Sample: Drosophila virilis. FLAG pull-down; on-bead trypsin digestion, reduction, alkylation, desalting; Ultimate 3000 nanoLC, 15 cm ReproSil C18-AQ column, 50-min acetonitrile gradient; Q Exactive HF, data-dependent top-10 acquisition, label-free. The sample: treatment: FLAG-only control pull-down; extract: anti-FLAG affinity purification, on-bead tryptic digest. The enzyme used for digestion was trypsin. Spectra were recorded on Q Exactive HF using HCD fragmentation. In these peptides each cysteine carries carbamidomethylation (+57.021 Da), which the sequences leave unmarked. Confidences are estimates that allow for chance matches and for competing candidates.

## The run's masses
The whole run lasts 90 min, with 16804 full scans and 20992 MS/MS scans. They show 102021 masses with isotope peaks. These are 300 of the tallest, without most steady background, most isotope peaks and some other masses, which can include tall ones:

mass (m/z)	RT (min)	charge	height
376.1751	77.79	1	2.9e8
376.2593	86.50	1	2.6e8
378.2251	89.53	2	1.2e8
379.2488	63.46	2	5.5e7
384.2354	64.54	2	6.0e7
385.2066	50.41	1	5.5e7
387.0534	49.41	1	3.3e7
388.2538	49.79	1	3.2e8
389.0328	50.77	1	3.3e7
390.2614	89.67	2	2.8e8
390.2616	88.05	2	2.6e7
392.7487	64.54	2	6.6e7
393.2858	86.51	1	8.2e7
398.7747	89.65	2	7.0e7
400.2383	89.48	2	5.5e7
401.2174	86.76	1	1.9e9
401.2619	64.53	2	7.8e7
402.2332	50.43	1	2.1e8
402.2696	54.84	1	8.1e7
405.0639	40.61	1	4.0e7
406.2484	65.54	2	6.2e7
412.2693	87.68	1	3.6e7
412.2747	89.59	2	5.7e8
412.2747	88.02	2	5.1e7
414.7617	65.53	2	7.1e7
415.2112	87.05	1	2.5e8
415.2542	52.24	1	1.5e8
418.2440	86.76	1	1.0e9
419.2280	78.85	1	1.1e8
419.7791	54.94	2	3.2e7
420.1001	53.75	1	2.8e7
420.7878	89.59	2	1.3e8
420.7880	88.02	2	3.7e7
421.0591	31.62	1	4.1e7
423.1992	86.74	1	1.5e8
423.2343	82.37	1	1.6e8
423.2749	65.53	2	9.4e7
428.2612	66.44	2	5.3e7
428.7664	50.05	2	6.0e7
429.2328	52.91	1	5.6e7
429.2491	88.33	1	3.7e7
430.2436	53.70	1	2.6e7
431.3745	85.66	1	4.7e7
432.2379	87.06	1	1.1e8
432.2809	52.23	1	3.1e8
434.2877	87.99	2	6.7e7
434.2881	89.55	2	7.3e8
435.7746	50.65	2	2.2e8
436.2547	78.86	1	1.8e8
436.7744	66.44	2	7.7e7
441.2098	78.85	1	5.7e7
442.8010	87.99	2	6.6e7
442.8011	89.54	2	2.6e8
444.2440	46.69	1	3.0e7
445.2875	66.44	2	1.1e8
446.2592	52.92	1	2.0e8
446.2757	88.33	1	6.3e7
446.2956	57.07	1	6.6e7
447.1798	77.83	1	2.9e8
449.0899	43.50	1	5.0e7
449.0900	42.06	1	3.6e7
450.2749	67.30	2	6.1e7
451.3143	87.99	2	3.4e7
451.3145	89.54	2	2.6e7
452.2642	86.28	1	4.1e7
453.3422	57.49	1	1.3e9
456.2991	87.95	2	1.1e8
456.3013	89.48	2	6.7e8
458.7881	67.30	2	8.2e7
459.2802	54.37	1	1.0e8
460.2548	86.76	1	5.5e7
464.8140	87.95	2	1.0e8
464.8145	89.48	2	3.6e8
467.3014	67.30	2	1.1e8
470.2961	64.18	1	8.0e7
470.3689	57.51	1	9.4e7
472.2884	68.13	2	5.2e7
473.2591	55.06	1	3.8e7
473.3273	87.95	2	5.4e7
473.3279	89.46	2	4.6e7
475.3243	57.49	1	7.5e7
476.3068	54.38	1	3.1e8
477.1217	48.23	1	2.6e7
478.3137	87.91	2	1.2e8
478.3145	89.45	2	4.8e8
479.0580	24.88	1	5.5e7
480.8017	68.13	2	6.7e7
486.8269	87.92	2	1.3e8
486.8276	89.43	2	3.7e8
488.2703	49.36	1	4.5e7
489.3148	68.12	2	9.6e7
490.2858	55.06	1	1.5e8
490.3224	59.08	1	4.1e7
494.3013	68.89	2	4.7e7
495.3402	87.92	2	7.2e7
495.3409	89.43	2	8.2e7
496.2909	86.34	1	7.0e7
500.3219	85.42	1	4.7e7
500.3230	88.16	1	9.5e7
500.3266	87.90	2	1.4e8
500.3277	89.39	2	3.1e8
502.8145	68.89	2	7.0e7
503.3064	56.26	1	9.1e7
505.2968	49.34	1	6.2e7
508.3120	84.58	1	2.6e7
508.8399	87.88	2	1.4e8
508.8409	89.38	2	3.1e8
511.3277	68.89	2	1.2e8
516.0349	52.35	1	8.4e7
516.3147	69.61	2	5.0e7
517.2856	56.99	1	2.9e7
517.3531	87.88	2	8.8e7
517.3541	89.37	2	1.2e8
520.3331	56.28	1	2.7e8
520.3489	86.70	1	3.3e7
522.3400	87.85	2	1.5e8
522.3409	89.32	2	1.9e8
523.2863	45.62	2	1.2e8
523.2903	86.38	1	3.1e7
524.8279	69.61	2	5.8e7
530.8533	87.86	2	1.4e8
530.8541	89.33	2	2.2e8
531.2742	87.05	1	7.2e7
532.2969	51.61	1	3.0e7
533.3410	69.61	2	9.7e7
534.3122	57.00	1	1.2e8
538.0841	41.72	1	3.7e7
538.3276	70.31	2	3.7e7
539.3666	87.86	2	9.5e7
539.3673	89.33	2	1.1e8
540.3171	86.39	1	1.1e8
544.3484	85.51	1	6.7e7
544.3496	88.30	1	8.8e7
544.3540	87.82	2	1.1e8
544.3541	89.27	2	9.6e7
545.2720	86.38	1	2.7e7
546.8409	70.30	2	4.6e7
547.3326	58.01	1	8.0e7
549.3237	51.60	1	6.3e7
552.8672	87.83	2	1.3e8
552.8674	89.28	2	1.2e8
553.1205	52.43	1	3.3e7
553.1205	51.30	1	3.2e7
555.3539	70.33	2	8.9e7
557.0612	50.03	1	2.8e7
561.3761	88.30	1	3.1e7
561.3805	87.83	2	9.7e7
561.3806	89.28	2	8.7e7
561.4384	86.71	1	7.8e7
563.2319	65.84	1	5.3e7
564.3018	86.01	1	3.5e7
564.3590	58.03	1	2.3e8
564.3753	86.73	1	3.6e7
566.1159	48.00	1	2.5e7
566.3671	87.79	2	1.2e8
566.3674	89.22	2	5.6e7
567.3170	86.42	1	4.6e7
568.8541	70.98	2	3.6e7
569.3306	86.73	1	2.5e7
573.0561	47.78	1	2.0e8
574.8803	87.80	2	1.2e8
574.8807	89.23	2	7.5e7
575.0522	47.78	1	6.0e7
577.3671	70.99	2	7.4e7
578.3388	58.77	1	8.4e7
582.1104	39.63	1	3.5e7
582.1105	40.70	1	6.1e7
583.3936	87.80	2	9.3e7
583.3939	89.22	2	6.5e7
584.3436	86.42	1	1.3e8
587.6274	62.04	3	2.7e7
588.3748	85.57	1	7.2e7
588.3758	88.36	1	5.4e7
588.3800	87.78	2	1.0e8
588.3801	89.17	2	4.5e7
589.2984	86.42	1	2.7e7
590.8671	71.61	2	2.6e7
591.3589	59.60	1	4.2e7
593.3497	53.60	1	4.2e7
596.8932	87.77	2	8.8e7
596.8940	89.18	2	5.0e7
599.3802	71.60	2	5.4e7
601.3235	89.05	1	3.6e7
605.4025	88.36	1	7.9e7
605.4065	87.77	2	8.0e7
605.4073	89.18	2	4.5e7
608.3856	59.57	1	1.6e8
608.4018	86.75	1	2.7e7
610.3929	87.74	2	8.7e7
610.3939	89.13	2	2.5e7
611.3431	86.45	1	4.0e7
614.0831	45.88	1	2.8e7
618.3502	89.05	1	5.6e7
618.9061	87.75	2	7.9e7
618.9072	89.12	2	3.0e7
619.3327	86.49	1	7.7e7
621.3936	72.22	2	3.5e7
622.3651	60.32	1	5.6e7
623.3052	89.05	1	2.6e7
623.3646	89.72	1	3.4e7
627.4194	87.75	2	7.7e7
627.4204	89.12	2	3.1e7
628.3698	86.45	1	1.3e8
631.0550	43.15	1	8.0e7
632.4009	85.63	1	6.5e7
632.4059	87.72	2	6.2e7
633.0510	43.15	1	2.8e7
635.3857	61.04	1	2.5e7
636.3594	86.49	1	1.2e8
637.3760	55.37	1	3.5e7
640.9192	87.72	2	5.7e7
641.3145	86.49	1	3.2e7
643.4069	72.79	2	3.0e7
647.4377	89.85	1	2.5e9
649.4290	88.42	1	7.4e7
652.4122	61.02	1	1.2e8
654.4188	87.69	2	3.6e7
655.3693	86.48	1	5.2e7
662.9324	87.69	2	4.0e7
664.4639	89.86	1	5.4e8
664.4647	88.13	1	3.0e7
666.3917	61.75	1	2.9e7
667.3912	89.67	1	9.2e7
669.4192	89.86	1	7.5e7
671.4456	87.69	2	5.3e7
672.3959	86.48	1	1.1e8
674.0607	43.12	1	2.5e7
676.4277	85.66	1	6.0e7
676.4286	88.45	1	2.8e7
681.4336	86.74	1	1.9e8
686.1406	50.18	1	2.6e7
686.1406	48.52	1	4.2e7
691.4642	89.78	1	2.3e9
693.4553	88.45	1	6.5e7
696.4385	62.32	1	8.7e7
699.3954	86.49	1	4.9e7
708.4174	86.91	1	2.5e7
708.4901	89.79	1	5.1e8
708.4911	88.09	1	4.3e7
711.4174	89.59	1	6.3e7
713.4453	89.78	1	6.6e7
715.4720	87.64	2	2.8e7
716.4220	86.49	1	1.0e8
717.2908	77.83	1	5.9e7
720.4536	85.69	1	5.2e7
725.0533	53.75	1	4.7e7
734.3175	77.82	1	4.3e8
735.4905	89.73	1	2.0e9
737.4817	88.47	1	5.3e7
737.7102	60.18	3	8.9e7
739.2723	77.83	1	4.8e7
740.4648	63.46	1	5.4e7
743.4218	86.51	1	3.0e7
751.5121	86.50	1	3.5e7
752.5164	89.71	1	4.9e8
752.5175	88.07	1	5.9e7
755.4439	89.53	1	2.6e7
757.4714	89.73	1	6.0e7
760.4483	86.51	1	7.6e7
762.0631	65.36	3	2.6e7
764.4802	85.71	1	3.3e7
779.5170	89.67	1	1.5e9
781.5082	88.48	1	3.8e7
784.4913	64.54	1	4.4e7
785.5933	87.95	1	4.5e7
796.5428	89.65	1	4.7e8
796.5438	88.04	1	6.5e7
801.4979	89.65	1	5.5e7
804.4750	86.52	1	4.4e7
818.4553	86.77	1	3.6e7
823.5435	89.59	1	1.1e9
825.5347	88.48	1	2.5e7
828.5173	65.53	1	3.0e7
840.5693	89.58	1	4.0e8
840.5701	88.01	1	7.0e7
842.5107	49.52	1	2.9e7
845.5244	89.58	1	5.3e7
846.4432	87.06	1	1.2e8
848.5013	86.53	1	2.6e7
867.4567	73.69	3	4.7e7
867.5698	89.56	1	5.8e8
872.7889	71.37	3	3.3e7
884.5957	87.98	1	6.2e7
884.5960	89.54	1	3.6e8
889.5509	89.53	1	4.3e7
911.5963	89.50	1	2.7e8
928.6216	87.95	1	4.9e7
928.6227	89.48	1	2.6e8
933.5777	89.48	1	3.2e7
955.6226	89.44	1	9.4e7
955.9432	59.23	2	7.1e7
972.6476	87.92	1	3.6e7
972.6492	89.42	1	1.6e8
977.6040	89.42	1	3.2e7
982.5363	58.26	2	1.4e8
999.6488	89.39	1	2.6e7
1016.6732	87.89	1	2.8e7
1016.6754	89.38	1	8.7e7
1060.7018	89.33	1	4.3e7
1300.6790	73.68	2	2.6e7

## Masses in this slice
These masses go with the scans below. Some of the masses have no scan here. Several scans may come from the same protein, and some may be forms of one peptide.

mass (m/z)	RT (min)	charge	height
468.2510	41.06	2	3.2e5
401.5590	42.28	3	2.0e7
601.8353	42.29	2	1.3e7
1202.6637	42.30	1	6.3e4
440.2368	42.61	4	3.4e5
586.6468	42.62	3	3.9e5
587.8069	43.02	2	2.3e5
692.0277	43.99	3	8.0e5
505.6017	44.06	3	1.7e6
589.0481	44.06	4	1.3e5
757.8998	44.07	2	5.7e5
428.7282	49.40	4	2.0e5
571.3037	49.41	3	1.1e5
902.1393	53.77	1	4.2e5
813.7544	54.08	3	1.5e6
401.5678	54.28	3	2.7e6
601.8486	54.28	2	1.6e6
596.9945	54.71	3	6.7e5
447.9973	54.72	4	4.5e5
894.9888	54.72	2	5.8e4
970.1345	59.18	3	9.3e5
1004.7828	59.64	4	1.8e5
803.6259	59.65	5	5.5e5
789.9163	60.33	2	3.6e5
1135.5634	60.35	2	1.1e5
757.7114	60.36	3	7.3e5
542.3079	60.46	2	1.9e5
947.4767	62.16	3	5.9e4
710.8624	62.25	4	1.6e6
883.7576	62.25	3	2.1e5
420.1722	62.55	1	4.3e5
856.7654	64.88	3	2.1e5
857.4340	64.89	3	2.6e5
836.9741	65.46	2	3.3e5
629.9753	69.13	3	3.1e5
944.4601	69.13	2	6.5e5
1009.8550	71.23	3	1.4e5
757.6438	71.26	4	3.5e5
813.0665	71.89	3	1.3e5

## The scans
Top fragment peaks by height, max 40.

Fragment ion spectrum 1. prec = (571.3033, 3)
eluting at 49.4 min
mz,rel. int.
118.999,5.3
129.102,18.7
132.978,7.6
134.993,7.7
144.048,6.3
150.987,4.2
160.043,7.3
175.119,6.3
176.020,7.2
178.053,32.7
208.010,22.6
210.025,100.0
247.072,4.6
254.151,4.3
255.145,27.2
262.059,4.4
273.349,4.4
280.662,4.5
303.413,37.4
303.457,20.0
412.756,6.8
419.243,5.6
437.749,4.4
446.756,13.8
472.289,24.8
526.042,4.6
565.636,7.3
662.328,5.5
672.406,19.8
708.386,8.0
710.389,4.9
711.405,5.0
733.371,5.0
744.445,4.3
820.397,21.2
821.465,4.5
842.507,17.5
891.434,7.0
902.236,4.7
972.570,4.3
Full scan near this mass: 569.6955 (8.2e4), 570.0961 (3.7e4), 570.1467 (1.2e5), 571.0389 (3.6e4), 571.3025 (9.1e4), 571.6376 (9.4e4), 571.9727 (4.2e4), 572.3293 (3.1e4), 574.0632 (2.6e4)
Shortlist:
1. IYRPYKASAQDMLR (0.90)
Labelled peaks:
m/z 175.119: y1
m/z 419.243: y3
m/z 437.749: b7-H2O++
m/z 446.756: b7++
m/z 662.328: y5
m/z 733.371: y6
m/z 820.397: y7
m/z 821.465: b6
m/z 891.434: y8

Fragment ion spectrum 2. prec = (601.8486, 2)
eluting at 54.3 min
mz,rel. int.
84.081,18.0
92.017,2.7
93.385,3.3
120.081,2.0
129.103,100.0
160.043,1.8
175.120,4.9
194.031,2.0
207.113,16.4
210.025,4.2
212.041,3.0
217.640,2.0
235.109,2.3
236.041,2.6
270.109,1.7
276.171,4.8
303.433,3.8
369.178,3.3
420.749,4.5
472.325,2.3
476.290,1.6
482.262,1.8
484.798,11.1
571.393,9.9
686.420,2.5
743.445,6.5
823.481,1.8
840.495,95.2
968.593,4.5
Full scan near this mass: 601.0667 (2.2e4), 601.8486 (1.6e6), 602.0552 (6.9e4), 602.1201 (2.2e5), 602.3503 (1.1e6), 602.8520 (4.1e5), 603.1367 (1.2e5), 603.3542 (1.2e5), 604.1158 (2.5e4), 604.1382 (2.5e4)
Shortlist:
1. SFKPGDVILAR (0.99)
Labelled peaks:
m/z 84.081: imm. K-NH3
m/z 120.081: imm. F
m/z 175.120: y1
m/z 207.113: a2
m/z 235.109: b2
m/z 270.109: PGD internal
m/z 276.171: FK internal
m/z 369.178: PGDV internal
m/z 420.749: y8++
m/z 472.325: y4
m/z 476.290: y9-NH3++
m/z 482.262: PGDVI internal
m/z 484.798: y9++
m/z 571.393: y5
m/z 686.420: y6
m/z 743.445: y7
m/z 840.495: y8
m/z 968.593: y9

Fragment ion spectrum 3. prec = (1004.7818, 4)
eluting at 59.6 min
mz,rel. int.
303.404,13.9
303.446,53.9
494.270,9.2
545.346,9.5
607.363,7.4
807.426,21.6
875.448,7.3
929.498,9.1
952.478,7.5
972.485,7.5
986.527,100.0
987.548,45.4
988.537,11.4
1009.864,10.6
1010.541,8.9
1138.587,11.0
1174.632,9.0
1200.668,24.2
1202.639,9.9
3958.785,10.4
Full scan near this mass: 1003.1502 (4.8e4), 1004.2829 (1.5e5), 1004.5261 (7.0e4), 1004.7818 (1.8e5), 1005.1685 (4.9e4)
Shortlist:
1. SGIVHIDETTEKCQIVSVHKPGFHLTIPATGDVVTAR as its M+3 isotope (0.60)
Labelled peaks:
m/z 494.270: b5
m/z 545.346: y5
m/z 607.363: b6
m/z 952.478: b9
m/z 986.527: y10
m/z 987.548: y27+++
m/z 1009.864: b27+++
m/z 1200.668: y12

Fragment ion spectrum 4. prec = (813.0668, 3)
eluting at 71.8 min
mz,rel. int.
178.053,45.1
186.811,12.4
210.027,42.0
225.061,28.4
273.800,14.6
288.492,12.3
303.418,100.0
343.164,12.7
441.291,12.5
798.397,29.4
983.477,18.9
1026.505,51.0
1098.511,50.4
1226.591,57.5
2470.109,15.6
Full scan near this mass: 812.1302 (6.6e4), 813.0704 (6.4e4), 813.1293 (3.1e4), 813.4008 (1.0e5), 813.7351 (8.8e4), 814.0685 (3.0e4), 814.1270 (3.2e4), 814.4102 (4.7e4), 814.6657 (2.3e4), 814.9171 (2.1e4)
Shortlist:
1. KAAPTAEELDAELDSYINDMKI (0.60)
Labelled peaks:
m/z 798.397: b8
m/z 983.477: y8
m/z 1026.505: b10
m/z 1098.511: y9
m/z 1226.591: b12

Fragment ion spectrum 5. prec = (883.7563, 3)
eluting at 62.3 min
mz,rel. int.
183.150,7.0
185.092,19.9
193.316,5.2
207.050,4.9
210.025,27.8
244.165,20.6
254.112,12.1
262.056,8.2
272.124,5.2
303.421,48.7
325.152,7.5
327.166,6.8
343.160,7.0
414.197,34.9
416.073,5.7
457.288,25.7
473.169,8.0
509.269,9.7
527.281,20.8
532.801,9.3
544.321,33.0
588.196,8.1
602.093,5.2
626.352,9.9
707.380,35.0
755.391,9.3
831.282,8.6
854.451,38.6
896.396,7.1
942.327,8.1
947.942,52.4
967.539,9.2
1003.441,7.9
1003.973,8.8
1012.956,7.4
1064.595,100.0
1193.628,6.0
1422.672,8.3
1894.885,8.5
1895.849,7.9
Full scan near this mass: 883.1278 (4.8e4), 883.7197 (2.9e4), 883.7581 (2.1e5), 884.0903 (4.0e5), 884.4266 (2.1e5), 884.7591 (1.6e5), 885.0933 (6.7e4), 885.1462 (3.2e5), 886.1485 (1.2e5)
Shortlist:
1. SPSAALVEPMEDDNEPLFYSPGKR (0.99)
Labelled peaks:
m/z 185.092: b2
m/z 254.112: b3-H2O
m/z 272.124: b3
m/z 325.152: b4-H2O
m/z 327.166: PSAA internal
m/z 343.160: b4
m/z 414.197: b5
m/z 457.288: y4
m/z 473.169: PMED internal
m/z 509.269: b6-H2O
m/z 527.281: b6
m/z 532.801: y9++
m/z 544.321: y5
m/z 588.196: PMEDD internal
m/z 626.352: b7
m/z 707.380: y6
m/z 755.391: b8
m/z 854.451: y7
m/z 947.942: y16++
m/z 967.539: y8
m/z 1003.441: y17-H2O++
m/z 1064.595: y9
m/z 1193.628: y10
m/z 1894.885: y16

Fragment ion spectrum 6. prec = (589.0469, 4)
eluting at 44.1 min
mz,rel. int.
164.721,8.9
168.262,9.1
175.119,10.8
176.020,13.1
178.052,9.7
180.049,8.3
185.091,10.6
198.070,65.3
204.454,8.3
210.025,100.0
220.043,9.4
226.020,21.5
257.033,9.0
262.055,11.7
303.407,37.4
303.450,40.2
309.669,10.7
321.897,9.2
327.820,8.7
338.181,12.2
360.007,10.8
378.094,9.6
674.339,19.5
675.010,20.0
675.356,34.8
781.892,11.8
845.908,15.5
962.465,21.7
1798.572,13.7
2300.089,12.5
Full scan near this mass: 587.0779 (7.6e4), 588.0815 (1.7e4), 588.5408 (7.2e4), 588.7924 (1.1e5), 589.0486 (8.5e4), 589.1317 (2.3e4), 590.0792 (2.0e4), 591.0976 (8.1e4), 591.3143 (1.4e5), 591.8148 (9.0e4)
Shortlist:
1. TTQPSFQSGLRGSGSGGAGGGGGSKR as its M+2 isotope (0.60)
Labelled peaks:
m/z 175.119: y1
m/z 185.091: b2-H2O
m/z 309.669: y7++
m/z 338.181: y8++
m/z 674.339: b13++
m/z 675.356: y8
m/z 962.465: y22++

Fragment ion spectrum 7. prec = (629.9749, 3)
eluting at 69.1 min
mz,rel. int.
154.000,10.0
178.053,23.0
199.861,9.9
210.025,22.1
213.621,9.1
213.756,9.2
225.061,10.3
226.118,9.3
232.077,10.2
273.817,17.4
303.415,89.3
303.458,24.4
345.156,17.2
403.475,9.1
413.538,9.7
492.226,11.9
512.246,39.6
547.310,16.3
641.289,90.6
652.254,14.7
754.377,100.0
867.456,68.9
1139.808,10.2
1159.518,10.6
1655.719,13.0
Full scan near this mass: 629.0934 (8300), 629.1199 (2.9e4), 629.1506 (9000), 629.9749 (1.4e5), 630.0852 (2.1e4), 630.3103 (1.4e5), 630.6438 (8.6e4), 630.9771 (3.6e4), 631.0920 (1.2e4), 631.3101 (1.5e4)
Shortlist:
1. CAIFCVGNVLLESSYR (0.99)
Labelled peaks:
m/z 232.077: b2
m/z 345.156: b3
m/z 492.226: b4
m/z 512.246: y4
m/z 641.289: y5
m/z 652.254: b5
m/z 754.377: y6
m/z 867.456: y7

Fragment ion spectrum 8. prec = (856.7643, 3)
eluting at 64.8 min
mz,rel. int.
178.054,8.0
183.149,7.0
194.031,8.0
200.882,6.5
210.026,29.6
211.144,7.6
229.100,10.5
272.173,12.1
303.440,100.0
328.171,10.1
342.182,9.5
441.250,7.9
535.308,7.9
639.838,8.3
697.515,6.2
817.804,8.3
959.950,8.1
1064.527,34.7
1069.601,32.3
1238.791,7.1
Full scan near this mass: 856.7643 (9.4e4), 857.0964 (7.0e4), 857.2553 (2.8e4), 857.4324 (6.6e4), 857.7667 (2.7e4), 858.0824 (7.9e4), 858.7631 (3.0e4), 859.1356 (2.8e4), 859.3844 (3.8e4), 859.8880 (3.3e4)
Shortlist:
1. IPMVPIGWGEMQCPQTTIKEPR (0.60)
Labelled peaks:
m/z 183.149: a2
m/z 211.144: b2
m/z 272.173: y2
m/z 328.171: PMV internal
m/z 342.182: b3
m/z 441.250: b4
m/z 535.308: y9++
m/z 1064.527: y18++
m/z 1069.601: y9

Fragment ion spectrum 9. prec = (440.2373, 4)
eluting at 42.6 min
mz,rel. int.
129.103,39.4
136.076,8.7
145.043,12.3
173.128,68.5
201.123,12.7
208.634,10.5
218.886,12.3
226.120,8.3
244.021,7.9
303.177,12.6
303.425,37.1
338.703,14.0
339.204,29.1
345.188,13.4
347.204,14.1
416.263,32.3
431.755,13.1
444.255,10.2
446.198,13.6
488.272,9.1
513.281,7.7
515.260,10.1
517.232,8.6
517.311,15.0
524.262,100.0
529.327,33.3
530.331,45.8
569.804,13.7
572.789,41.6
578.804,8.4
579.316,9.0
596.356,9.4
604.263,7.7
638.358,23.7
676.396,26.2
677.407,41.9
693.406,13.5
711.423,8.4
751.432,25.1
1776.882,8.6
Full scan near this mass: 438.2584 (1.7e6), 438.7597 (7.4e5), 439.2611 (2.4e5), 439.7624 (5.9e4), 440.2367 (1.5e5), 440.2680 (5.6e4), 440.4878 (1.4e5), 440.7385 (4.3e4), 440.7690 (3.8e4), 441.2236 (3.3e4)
Shortlist:
1. SRTVSASSRDPPTLQR (0.99)
Labelled peaks:
m/z 208.634: y3++
m/z 303.177: y2
m/z 345.188: b3
m/z 347.204: y6-H2O++
m/z 416.263: y3
m/z 444.255: b4
m/z 446.198: SSRD internal
m/z 513.281: b5-H2O
m/z 515.260: b10-H2O++
m/z 517.311: y4
m/z 524.262: b10++
m/z 569.804: y10-H2O++
m/z 572.789: b11++
m/z 578.804: y10++
m/z 596.356: y5-H2O
m/z 693.406: y6-H2O
m/z 711.423: y6

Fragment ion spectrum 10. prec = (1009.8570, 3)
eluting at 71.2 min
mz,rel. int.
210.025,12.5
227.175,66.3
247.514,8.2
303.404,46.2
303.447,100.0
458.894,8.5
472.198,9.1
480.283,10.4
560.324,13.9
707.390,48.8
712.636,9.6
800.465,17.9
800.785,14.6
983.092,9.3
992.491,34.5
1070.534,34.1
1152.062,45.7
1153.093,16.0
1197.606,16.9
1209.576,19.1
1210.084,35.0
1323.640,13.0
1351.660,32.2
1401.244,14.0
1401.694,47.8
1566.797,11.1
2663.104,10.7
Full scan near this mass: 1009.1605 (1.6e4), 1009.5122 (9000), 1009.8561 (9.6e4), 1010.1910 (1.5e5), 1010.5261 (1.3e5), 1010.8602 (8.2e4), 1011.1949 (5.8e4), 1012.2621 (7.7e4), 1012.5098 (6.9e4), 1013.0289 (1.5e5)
Shortlist:
1. LIVGNLDYGVSNTDIKELFNDFGPMKK (0.90)
Labelled peaks:
m/z 227.175: b2
m/z 480.283: b5-NH3
m/z 560.324: y5
m/z 707.390: y6
m/z 992.491: y17++
m/z 1070.534: y19++
m/z 1152.062: y20++
m/z 1209.576: y21++
m/z 1210.084: y21++ isotope
m/z 1351.660: y24++

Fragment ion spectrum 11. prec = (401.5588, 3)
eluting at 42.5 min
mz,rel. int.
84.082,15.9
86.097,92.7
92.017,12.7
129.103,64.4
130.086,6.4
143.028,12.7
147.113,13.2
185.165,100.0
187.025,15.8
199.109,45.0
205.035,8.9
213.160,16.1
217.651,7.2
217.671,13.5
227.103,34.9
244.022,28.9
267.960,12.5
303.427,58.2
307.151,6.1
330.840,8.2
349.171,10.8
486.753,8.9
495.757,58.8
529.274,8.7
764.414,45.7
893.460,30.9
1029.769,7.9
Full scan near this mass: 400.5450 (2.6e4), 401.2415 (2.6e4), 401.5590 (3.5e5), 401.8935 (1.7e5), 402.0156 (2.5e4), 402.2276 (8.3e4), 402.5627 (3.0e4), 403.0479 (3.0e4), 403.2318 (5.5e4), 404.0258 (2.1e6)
Shortlist:
1. VLPESSIKSDK (0.99)
Labelled peaks:
m/z 84.082: imm. K-NH3
m/z 86.097: imm. L/I
m/z 129.103: y1-H2O
m/z 130.086: y1-NH3
m/z 147.113: y1
m/z 185.165: a2
m/z 199.109: PE-CO internal
m/z 213.160: b2
m/z 227.103: PE internal
m/z 330.840: y9+++
m/z 349.171: y3
m/z 486.753: y9-H2O++
m/z 495.757: y9++
m/z 764.414: y7
m/z 893.460: y8

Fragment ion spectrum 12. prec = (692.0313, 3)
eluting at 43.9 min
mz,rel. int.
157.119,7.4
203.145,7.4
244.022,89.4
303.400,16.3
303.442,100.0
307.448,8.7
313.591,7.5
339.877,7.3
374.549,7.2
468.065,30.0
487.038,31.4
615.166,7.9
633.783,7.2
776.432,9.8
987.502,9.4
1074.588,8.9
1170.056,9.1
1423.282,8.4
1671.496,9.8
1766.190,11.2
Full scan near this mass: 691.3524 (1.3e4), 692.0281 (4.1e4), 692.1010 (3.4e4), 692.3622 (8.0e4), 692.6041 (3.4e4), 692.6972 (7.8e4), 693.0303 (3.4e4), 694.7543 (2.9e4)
Shortlist: not identified

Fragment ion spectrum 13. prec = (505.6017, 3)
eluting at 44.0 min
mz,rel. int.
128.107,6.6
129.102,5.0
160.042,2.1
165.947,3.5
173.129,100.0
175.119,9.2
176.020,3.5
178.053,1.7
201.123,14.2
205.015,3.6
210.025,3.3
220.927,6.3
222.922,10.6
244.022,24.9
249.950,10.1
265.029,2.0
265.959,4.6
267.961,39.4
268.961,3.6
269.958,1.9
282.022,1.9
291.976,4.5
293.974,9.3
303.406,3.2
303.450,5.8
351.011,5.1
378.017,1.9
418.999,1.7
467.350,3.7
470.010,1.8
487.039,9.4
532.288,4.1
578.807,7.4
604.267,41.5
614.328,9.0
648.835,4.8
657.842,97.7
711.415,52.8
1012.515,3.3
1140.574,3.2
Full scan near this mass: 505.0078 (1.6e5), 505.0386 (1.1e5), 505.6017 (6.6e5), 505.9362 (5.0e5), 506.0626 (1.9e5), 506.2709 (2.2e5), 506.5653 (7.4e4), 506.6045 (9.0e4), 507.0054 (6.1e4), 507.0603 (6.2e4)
Relative to scan 9, this peptide measures about 243.14 Da lighter. The peaks in common include scan 9's y6 and y10++. Shifted by that mass: that scan's b4 to 201.123 (b2 here).
Shortlist:
1. TVSASSRDPPTLQR (0.90)
Labelled peaks:
m/z 173.129: a2
m/z 175.119: y1
m/z 201.123: b2
m/z 578.807: y10++
m/z 614.328: y11++
m/z 648.835: y12-H2O++
m/z 657.842: y12++
m/z 711.415: y6

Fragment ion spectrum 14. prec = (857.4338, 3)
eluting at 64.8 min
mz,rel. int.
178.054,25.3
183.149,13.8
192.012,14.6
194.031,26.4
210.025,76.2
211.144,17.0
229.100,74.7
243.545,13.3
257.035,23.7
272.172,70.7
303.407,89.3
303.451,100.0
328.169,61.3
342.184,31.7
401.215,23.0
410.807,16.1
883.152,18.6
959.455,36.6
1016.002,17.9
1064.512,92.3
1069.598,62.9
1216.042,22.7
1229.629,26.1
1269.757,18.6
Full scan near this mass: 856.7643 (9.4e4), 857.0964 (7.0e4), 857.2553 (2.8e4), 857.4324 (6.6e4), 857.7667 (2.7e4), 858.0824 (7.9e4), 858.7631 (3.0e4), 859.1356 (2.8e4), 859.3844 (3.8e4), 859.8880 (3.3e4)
Shortlist:
1. IPMVPIGWGEMQCPQTTIKEPR as its M+2 isotope (0.90)
Labelled peaks:
m/z 183.149: a2
m/z 211.144: b2
m/z 229.100: PM internal
m/z 272.172: y2
m/z 328.169: PMV internal
m/z 342.184: b3
m/z 401.215: y3
m/z 959.455: y16++
m/z 1016.002: y17++
m/z 1064.512: y18++
m/z 1069.598: y9
m/z 1229.629: y10

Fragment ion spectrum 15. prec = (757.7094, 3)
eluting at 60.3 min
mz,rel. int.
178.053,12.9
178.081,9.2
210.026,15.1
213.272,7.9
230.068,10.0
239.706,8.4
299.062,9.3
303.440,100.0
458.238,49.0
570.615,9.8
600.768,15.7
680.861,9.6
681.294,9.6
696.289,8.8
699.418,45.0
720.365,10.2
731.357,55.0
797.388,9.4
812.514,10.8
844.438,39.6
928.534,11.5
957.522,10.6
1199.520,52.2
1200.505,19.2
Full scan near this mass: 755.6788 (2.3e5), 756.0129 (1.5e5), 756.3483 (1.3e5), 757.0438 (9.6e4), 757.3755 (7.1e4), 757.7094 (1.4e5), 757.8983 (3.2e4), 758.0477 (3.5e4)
Shortlist:
1. ITATTSHN[Deamidated]EDEILICLPGER as its M+1 isotope (0.50)
2. ITATTSHNEDEILICLPGER as its M+2 isotope (0.40)
The 1 Da shift has two readings: isotope or deamidation.
Labelled peaks for the first candidate:
m/z 458.238: y4
m/z 731.357: y6
m/z 844.438: y7
m/z 957.522: y8
m/z 1200.505: b11

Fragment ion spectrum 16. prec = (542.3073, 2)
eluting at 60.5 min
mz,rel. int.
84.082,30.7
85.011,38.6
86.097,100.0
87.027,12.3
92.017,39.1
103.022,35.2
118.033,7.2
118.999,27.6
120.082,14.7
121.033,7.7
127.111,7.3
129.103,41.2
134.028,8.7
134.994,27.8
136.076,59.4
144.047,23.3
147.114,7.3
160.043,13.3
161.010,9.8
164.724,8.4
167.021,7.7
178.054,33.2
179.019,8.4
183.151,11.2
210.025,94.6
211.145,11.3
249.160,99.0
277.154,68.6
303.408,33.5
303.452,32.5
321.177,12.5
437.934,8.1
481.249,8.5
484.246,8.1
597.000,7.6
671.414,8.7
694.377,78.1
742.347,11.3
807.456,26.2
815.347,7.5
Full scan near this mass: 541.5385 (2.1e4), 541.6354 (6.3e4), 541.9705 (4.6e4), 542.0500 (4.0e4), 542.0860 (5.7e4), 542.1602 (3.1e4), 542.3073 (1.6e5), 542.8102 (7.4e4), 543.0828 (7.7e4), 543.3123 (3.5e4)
Shortlist:
1. LYIPLYSSK (0.98)
Labelled peaks:
m/z 84.082: imm. K-NH3
m/z 86.097: imm. L/I
m/z 129.103: y1-H2O
m/z 136.076: imm. Y
m/z 147.114: y1
m/z 183.151: IP-CO internal
m/z 211.145: IP internal
m/z 249.160: a2
m/z 277.154: b2
m/z 321.177: y3
m/z 484.246: y4
m/z 694.377: y6
m/z 807.456: y7

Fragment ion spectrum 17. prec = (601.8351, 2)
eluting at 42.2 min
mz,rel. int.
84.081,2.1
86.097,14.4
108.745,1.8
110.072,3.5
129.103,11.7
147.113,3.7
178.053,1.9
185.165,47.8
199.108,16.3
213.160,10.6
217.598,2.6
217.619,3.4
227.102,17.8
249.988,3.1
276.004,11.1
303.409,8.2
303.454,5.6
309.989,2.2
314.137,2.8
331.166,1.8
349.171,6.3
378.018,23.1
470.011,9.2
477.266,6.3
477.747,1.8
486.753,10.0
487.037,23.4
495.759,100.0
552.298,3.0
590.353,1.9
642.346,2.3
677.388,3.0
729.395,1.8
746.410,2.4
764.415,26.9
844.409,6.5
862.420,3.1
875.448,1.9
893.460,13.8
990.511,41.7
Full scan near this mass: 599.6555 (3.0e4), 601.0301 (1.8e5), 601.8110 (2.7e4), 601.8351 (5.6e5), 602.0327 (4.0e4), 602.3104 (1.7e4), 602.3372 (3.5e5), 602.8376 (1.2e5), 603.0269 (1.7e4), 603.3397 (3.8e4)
The same neutral mass as scan 11, at another charge and at about the same time. Shared peaks include that scan's b2, y1, y3, y7, y8 and y9++.
Shortlist:
1. VLPESSIKSDK (0.99)
Labelled peaks:
m/z 84.081: imm. K-NH3
m/z 86.097: imm. L/I
m/z 129.103: y1-H2O
m/z 147.113: y1
m/z 185.165: a2
m/z 199.108: PE-CO internal
m/z 213.160: b2
m/z 227.102: PE internal
m/z 314.137: PES internal
m/z 331.166: y3-H2O
m/z 349.171: y3
m/z 477.266: y4
m/z 486.753: y9-H2O++
m/z 495.759: y9++
m/z 552.298: y10++
m/z 590.353: y5
m/z 642.346: PESSIK internal
m/z 677.388: y6
m/z 746.410: y7-H2O
m/z 764.415: y7
m/z 875.448: y8-H2O
m/z 893.460: y8
m/z 990.511: y9

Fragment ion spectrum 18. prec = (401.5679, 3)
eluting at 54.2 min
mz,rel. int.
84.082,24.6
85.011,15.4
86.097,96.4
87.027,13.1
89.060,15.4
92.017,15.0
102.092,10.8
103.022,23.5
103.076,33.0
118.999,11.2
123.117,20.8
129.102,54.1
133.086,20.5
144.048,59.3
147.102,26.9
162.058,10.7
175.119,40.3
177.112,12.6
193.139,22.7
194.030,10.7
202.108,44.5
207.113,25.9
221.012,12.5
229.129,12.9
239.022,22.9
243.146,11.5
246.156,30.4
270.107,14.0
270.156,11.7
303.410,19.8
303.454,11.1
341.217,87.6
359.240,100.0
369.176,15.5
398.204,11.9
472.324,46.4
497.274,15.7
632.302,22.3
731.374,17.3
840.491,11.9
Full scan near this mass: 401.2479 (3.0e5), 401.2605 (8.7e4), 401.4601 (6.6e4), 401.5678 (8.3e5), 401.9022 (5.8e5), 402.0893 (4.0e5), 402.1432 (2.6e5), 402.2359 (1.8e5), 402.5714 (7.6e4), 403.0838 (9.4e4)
Same neutral mass as scan 2, in a different charge state and at about the same time. The peaks in common include scan 2's y1, y4 and y8.
Shortlist:
1. SFKPGDVILAR (0.99)
Labelled peaks:
m/z 84.082: imm. K-NH3
m/z 86.097: imm. L/I
m/z 175.119: y1
m/z 207.113: a2
m/z 229.129: y2-NH3
m/z 246.156: y2
m/z 270.107: PGD internal
m/z 359.240: y3
m/z 369.176: PGDV internal
m/z 398.204: KPGD internal
m/z 472.324: y4
m/z 632.302: b6
m/z 731.374: b7
m/z 840.491: y8

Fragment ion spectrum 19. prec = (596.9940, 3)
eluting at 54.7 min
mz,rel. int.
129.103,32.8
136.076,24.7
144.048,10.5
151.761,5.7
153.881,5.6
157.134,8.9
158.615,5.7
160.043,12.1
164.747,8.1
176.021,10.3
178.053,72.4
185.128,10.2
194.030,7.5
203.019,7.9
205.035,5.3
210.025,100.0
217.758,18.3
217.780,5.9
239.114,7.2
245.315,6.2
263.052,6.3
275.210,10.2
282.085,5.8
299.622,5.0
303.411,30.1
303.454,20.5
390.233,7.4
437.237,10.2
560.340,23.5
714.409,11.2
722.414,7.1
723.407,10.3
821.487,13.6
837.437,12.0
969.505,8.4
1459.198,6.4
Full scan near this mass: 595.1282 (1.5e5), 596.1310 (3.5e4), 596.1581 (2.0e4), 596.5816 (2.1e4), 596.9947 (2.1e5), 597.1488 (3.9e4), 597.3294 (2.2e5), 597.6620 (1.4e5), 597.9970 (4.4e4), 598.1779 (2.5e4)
Shortlist:
1. LAVTHSLVMNYGLDKK (0.99)
Labelled peaks:
m/z 129.103: y1-H2O
m/z 136.076: imm. Y
m/z 157.134: a2
m/z 185.128: b2
m/z 275.210: y2
m/z 390.233: y3
m/z 560.340: y5
m/z 722.414: b7
m/z 723.407: y6
m/z 821.487: b8
m/z 837.437: y7

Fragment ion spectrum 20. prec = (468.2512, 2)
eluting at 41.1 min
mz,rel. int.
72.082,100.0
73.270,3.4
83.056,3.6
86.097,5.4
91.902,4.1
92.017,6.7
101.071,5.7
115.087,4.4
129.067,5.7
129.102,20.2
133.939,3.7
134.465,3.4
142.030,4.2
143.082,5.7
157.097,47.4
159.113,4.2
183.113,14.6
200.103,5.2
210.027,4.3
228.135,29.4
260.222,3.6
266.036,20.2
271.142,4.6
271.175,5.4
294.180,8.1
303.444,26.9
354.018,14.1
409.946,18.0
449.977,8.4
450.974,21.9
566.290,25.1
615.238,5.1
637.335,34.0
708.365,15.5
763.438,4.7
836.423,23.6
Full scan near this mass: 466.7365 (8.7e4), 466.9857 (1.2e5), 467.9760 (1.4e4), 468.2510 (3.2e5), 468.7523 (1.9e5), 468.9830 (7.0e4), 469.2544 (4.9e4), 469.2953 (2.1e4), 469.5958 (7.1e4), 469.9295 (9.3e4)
Shortlist:
1. VGAAAGSQFK (0.99)
Labelled peaks:
m/z 72.082: imm. V
m/z 101.071: imm. Q
m/z 115.087: AA-CO internal
m/z 129.067: GA internal
m/z 129.102: a2
m/z 143.082: AA internal
m/z 157.097: b2
m/z 200.103: GAA internal
m/z 228.135: b3
m/z 271.142: GAAA internal
m/z 294.180: y2
m/z 566.290: y5
m/z 637.335: y6
m/z 708.365: y7
m/z 836.423: y9

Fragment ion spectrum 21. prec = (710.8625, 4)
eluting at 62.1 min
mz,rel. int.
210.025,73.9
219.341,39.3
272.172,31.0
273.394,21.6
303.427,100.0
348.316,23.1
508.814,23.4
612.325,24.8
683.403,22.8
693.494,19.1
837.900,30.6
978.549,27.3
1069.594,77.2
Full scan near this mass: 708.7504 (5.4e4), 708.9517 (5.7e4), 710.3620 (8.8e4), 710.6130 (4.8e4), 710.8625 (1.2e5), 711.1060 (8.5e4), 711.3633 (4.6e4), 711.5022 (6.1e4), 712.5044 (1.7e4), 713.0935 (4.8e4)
Shortlist:
1. NRIPMVPIGWGEMQCPQTTIKEPR as its M+2 isotope (0.60)
Labelled peaks:
m/z 272.172: y2
m/z 612.325: b5
m/z 837.900: y14++
m/z 978.549: b9
m/z 1069.594: y9

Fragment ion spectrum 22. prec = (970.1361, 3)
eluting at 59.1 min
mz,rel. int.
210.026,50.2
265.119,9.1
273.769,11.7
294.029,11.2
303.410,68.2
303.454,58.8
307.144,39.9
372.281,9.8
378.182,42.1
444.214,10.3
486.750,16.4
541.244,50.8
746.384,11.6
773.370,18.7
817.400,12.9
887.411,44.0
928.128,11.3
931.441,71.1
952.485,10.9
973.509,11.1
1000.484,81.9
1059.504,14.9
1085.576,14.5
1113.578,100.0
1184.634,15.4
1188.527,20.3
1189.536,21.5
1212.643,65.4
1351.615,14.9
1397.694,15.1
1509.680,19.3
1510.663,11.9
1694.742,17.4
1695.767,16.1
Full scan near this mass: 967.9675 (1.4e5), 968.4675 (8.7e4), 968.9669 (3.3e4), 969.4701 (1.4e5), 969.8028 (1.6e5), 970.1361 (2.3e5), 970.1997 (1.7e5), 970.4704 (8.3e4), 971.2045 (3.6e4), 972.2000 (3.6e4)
Shortlist:
1. LCRVEDNIIVGQGTYEQGGYIYACK as its M+2 isotope (0.99)
Labelled peaks:
m/z 265.119: TY internal
m/z 307.144: y2
m/z 378.182: y3
m/z 444.214: b7++
m/z 541.244: y4
m/z 773.370: b6
m/z 817.400: y6
m/z 887.411: b7
m/z 931.441: y8
m/z 1000.484: b8
m/z 1059.504: y9
m/z 1085.576: a9
m/z 1113.578: b9
m/z 1188.527: y10
m/z 1189.536: y21++
m/z 1212.643: b10
m/z 1351.615: y11
m/z 1397.694: b12
m/z 1509.680: y13
m/z 1694.742: y15

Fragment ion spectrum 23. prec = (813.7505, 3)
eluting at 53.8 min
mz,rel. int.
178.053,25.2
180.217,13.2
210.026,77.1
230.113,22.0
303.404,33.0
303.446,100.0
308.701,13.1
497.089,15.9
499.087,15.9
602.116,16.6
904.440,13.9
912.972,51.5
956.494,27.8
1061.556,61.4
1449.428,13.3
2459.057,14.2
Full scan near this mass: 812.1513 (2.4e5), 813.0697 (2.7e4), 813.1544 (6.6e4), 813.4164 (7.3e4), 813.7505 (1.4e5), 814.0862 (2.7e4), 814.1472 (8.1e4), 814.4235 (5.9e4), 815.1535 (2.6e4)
Shortlist: no reliable match

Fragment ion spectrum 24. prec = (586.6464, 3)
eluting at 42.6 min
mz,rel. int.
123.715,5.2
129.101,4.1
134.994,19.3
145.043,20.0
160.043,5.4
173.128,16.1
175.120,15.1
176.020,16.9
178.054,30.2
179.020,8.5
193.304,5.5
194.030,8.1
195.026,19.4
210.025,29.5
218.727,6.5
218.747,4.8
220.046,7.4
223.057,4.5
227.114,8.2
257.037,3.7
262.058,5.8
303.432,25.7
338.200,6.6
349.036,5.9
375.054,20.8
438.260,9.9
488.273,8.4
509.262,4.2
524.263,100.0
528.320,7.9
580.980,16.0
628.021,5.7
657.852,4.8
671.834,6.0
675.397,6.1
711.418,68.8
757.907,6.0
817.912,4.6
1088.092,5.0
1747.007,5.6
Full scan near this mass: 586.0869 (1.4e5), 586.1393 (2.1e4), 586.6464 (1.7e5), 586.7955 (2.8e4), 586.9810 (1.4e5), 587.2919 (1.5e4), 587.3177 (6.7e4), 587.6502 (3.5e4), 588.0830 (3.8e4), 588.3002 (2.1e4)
Against scan 13, this peptide measures about 243.13 Da heavier. The peaks in common include scan 13's y1, y6 and y12++.
Shortlist:
1. SRTVSASSRDPPTLQR (0.90)
Labelled peaks:
m/z 175.120: y1
m/z 227.114: b2-NH3
m/z 524.263: b10++
m/z 580.980: precursor-NH3+++
m/z 657.852: y12++
m/z 671.834: b13++
m/z 711.418: y6
m/z 757.907: y14++

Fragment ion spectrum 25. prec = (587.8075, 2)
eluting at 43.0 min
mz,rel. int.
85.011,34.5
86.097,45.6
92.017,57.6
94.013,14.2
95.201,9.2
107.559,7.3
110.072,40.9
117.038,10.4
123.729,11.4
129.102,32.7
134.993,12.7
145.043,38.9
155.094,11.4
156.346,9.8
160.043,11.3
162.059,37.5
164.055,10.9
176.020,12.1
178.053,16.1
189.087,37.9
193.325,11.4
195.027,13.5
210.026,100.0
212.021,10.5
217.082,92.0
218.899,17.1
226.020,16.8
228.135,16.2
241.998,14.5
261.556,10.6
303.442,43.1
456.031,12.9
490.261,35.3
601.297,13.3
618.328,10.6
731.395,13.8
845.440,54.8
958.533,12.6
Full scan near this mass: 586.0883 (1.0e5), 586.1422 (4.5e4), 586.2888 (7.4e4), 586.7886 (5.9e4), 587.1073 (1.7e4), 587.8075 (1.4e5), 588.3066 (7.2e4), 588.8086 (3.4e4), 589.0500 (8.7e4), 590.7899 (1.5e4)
Shortlist:
1. SEINIQSQQK (0.95)
Labelled peaks:
m/z 86.097: imm. L/I
m/z 129.102: y1-H2O
m/z 189.087: a2
m/z 217.082: b2
m/z 490.261: y4
m/z 601.297: y5-NH3
m/z 618.328: y5
m/z 731.395: y6
m/z 845.440: y7
m/z 958.533: y8

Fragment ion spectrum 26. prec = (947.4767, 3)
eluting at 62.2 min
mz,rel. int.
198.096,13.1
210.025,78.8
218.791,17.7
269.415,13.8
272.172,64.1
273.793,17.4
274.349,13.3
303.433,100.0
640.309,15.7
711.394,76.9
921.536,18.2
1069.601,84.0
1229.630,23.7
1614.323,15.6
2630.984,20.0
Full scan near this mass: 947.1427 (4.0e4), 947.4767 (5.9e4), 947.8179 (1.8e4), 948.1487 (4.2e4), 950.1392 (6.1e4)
Shortlist:
1. NRIPMVPIGWGEMQCPQTTIKEPR as its M+2 isotope (0.35)
2. NRIPMVPIGWGEMQ[Deamidated]CPQTTIKEPR as its M+1 isotope (0.25)
The 1 Da shift has two readings: isotope or deamidation.
Labelled peaks for the first candidate:
m/z 272.172: y2
m/z 640.309: PIGWGE internal
m/z 711.394: b6
m/z 921.536: b8
m/z 1069.601: y9
m/z 1229.630: y10

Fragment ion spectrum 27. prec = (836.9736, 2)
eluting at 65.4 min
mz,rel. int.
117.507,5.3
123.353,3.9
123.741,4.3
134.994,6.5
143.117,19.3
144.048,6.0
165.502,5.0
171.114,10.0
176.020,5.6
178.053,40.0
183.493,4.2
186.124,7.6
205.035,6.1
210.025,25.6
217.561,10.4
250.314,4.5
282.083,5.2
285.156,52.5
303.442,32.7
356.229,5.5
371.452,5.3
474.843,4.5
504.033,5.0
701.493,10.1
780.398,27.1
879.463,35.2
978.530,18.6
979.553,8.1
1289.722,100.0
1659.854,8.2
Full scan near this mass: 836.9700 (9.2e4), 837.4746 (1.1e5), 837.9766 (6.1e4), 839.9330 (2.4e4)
Shortlist:
1. GLNVPTLVVGGGGYTLR (0.90)
Labelled peaks:
m/z 143.117: a2
m/z 171.114: b2
m/z 285.156: b3
m/z 780.398: y8
m/z 879.463: y9
m/z 978.530: y10
m/z 1289.722: y13

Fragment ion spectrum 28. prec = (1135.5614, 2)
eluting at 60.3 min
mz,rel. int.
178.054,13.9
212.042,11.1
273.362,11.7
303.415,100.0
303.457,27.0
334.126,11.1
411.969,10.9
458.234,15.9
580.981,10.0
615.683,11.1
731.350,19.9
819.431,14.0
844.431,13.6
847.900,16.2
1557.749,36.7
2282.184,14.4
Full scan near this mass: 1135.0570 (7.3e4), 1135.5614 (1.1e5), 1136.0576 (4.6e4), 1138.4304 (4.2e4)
Shortlist:
1. ITATTSHNEDEILICLPGER as its M+1 isotope (0.90)
Labelled peaks:
m/z 458.234: y4
m/z 731.350: y6
m/z 844.431: y7
m/z 1557.749: y13

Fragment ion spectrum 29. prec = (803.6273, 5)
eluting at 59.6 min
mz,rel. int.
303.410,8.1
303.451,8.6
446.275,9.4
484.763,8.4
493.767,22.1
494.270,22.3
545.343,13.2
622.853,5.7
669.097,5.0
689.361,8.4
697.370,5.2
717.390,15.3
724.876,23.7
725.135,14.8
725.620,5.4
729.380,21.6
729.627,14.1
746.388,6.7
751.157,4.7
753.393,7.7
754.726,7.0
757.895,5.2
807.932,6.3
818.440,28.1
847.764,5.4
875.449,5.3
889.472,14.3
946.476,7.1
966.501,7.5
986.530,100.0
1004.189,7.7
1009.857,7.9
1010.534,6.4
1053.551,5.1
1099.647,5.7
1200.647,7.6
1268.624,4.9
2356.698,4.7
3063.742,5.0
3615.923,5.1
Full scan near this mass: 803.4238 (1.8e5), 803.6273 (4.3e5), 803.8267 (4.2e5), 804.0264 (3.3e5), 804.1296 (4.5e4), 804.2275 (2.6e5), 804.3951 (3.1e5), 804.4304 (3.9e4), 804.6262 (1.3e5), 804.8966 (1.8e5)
Shortlist:
1. SGIVHIDETTEKCQIVSVHKPGFHLTIPATGDVVTAR as its M+1 isotope (0.90)
Labelled peaks:
m/z 446.275: y4
m/z 484.763: y10-H2O++
m/z 493.767: y10++
m/z 494.270: b5
m/z 545.343: y5
m/z 717.390: y7
m/z 754.726: b20+++
m/z 818.440: y8
m/z 889.472: y9
m/z 986.530: y10
m/z 1009.857: b27+++
m/z 1200.647: y12

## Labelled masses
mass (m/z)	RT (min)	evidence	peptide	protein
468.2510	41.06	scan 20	VGAAAGSQFK	RRM domain-containing protein (B4LZC6)
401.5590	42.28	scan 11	VLPESSIKSDK	Exosome complex component CSL4 (B4LV32)
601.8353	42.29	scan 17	VLPESSIKSDK	Exosome complex component CSL4 (B4LV32)
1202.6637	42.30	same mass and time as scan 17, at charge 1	VLPESSIKSDK	Exosome complex component CSL4 (B4LV32)
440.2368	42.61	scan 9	SRTVSASSRDPPTLQR	HECT-type E3 ubiquitin transferase (B4MC97)
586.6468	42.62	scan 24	SRTVSASSRDPPTLQR	HECT-type E3 ubiquitin transferase (B4MC97)
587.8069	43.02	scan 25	SEINIQSQQK	HECT-type E3 ubiquitin transferase (B4MC97)
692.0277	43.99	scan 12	unlabelled	-
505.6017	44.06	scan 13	TVSASSRDPPTLQR	HECT-type E3 ubiquitin transferase (B4MC97)
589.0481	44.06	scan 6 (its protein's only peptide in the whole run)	TTQPSFQSGLRGSGSGGAGGGGGSKR as its M+2 isotope (uncertain)	DM2 domain-containing protein (B4M855), if the peptide is right (rests on one peptide)
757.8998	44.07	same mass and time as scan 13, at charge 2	TVSASSRDPPTLQR	HECT-type E3 ubiquitin transferase (B4MC97)
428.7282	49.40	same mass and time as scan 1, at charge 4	IYRPYKASAQDMLR	Histone deacetylase (B4LZC0)
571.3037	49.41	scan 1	IYRPYKASAQDMLR	Histone deacetylase (B4LZC0)
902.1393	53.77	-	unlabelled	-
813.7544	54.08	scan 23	unlabelled	-
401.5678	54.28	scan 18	SFKPGDVILAR	Exosome complex component CSL4 (B4LV32)
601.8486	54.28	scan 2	SFKPGDVILAR	Exosome complex component CSL4 (B4LV32)
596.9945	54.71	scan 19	LAVTHSLVMNYGLDKK	Histone deacetylase (B4LZC0)
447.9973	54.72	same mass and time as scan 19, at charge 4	LAVTHSLVMNYGLDKK	Histone deacetylase (B4LZC0)
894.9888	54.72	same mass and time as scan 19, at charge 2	LAVTHSLVMNYGLDKK	Histone deacetylase (B4LZC0)
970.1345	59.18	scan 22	LCRVEDNIIVGQGTYEQGGYIYACK as its M+2 isotope	Exosome complex component CSL4 (B4LV32)
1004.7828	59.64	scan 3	SGIVHIDETTEKCQIVSVHKPGFHLTIPATGDVVTAR as its M+3 isotope (uncertain)	Exosome complex component CSL4 (B4LV32), if the peptide is right
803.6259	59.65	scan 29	SGIVHIDETTEKCQIVSVHKPGFHLTIPATGDVVTAR as its M+1 isotope	Exosome complex component CSL4 (B4LV32)
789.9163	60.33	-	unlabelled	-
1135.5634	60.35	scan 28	ITATTSHNEDEILICLPGER as its M+1 isotope	Exosome complex component CSL4 (B4LV32)
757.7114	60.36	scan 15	ITATTSHN[Deamidated]EDEILICLPGER as its M+1 isotope (uncertain)	Exosome complex component CSL4 (B4LV32)
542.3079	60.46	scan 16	LYIPLYSSK	HECT-type E3 ubiquitin transferase (B4MC97)
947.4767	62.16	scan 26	NRIPMVPIGWGEMQCPQTTIKEPR as its M+2 isotope (only a guess)	Exosome complex component CSL4 (B4LV32), if the peptide is right
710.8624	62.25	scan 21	NRIPMVPIGWGEMQCPQTTIKEPR as its M+2 isotope (uncertain)	Exosome complex component CSL4 (B4LV32), if the peptide is right
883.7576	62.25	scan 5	SPSAALVEPMEDDNEPLFYSPGKR	HECT-type E3 ubiquitin transferase (B4MC97)
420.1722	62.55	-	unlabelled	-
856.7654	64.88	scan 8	IPMVPIGWGEMQCPQTTIKEPR (uncertain)	Exosome complex component CSL4 (B4LV32), if the peptide is right
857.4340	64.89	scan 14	IPMVPIGWGEMQCPQTTIKEPR as its M+2 isotope	Exosome complex component CSL4 (B4LV32)
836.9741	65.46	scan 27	GLNVPTLVVGGGGYTLR	Histone deacetylase (B4LZC0)
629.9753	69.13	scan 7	CAIFCVGNVLLESSYR	Exosome complex component CSL4 (B4LV32)
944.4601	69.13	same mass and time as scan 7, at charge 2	CAIFCVGNVLLESSYR	Exosome complex component CSL4 (B4LV32)
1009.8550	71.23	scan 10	LIVGNLDYGVSNTDIKELFNDFGPMKK	RRM domain-containing protein (B4LZC6)
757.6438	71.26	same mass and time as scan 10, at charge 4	LIVGNLDYGVSNTDIKELFNDFGPMKK	RRM domain-containing protein (B4LZC6)
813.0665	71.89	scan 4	KAAPTAEELDAELDSYINDMKI (uncertain)	RRM domain-containing protein (B4LZC6), if the peptide is right

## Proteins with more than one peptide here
- Scans 1, 19 and 27: 3 peptides of Histone deacetylase (Dvir\GJ24563, B4LZC0). These scans cover residues 30-45, 48-61 and 290-306 of its 436 residues.
- Scans 2, 7, 11, 14, 15, 17, 18, 22, 28 and 29: 7 peptides of Exosome complex component CSL4 (Dvir\GJ14547, B4LV32). These scans cover residues 7-88, 99-114, 135-145, 178-199 and 204-214 of its 214 residues. Scans 3, 8, 21 and 26 may belong here too.
- Scans 5, 9, 13, 16, 24 and 25: 5 peptides of HECT-type E3 ubiquitin transferase (Dvir\GJ11179, B4MC97). These scans cover residues 2436-2451, 2559-2568, 2570-2593 and 2854-2862 of its 2881 residues.
- Scans 10 and 20: 2 peptides of RRM domain-containing protein (Dvir\GJ22697, B4LZC6). These scans cover residues 118-144 and 211-220 of its 274 residues. Scan 4 may belong here too.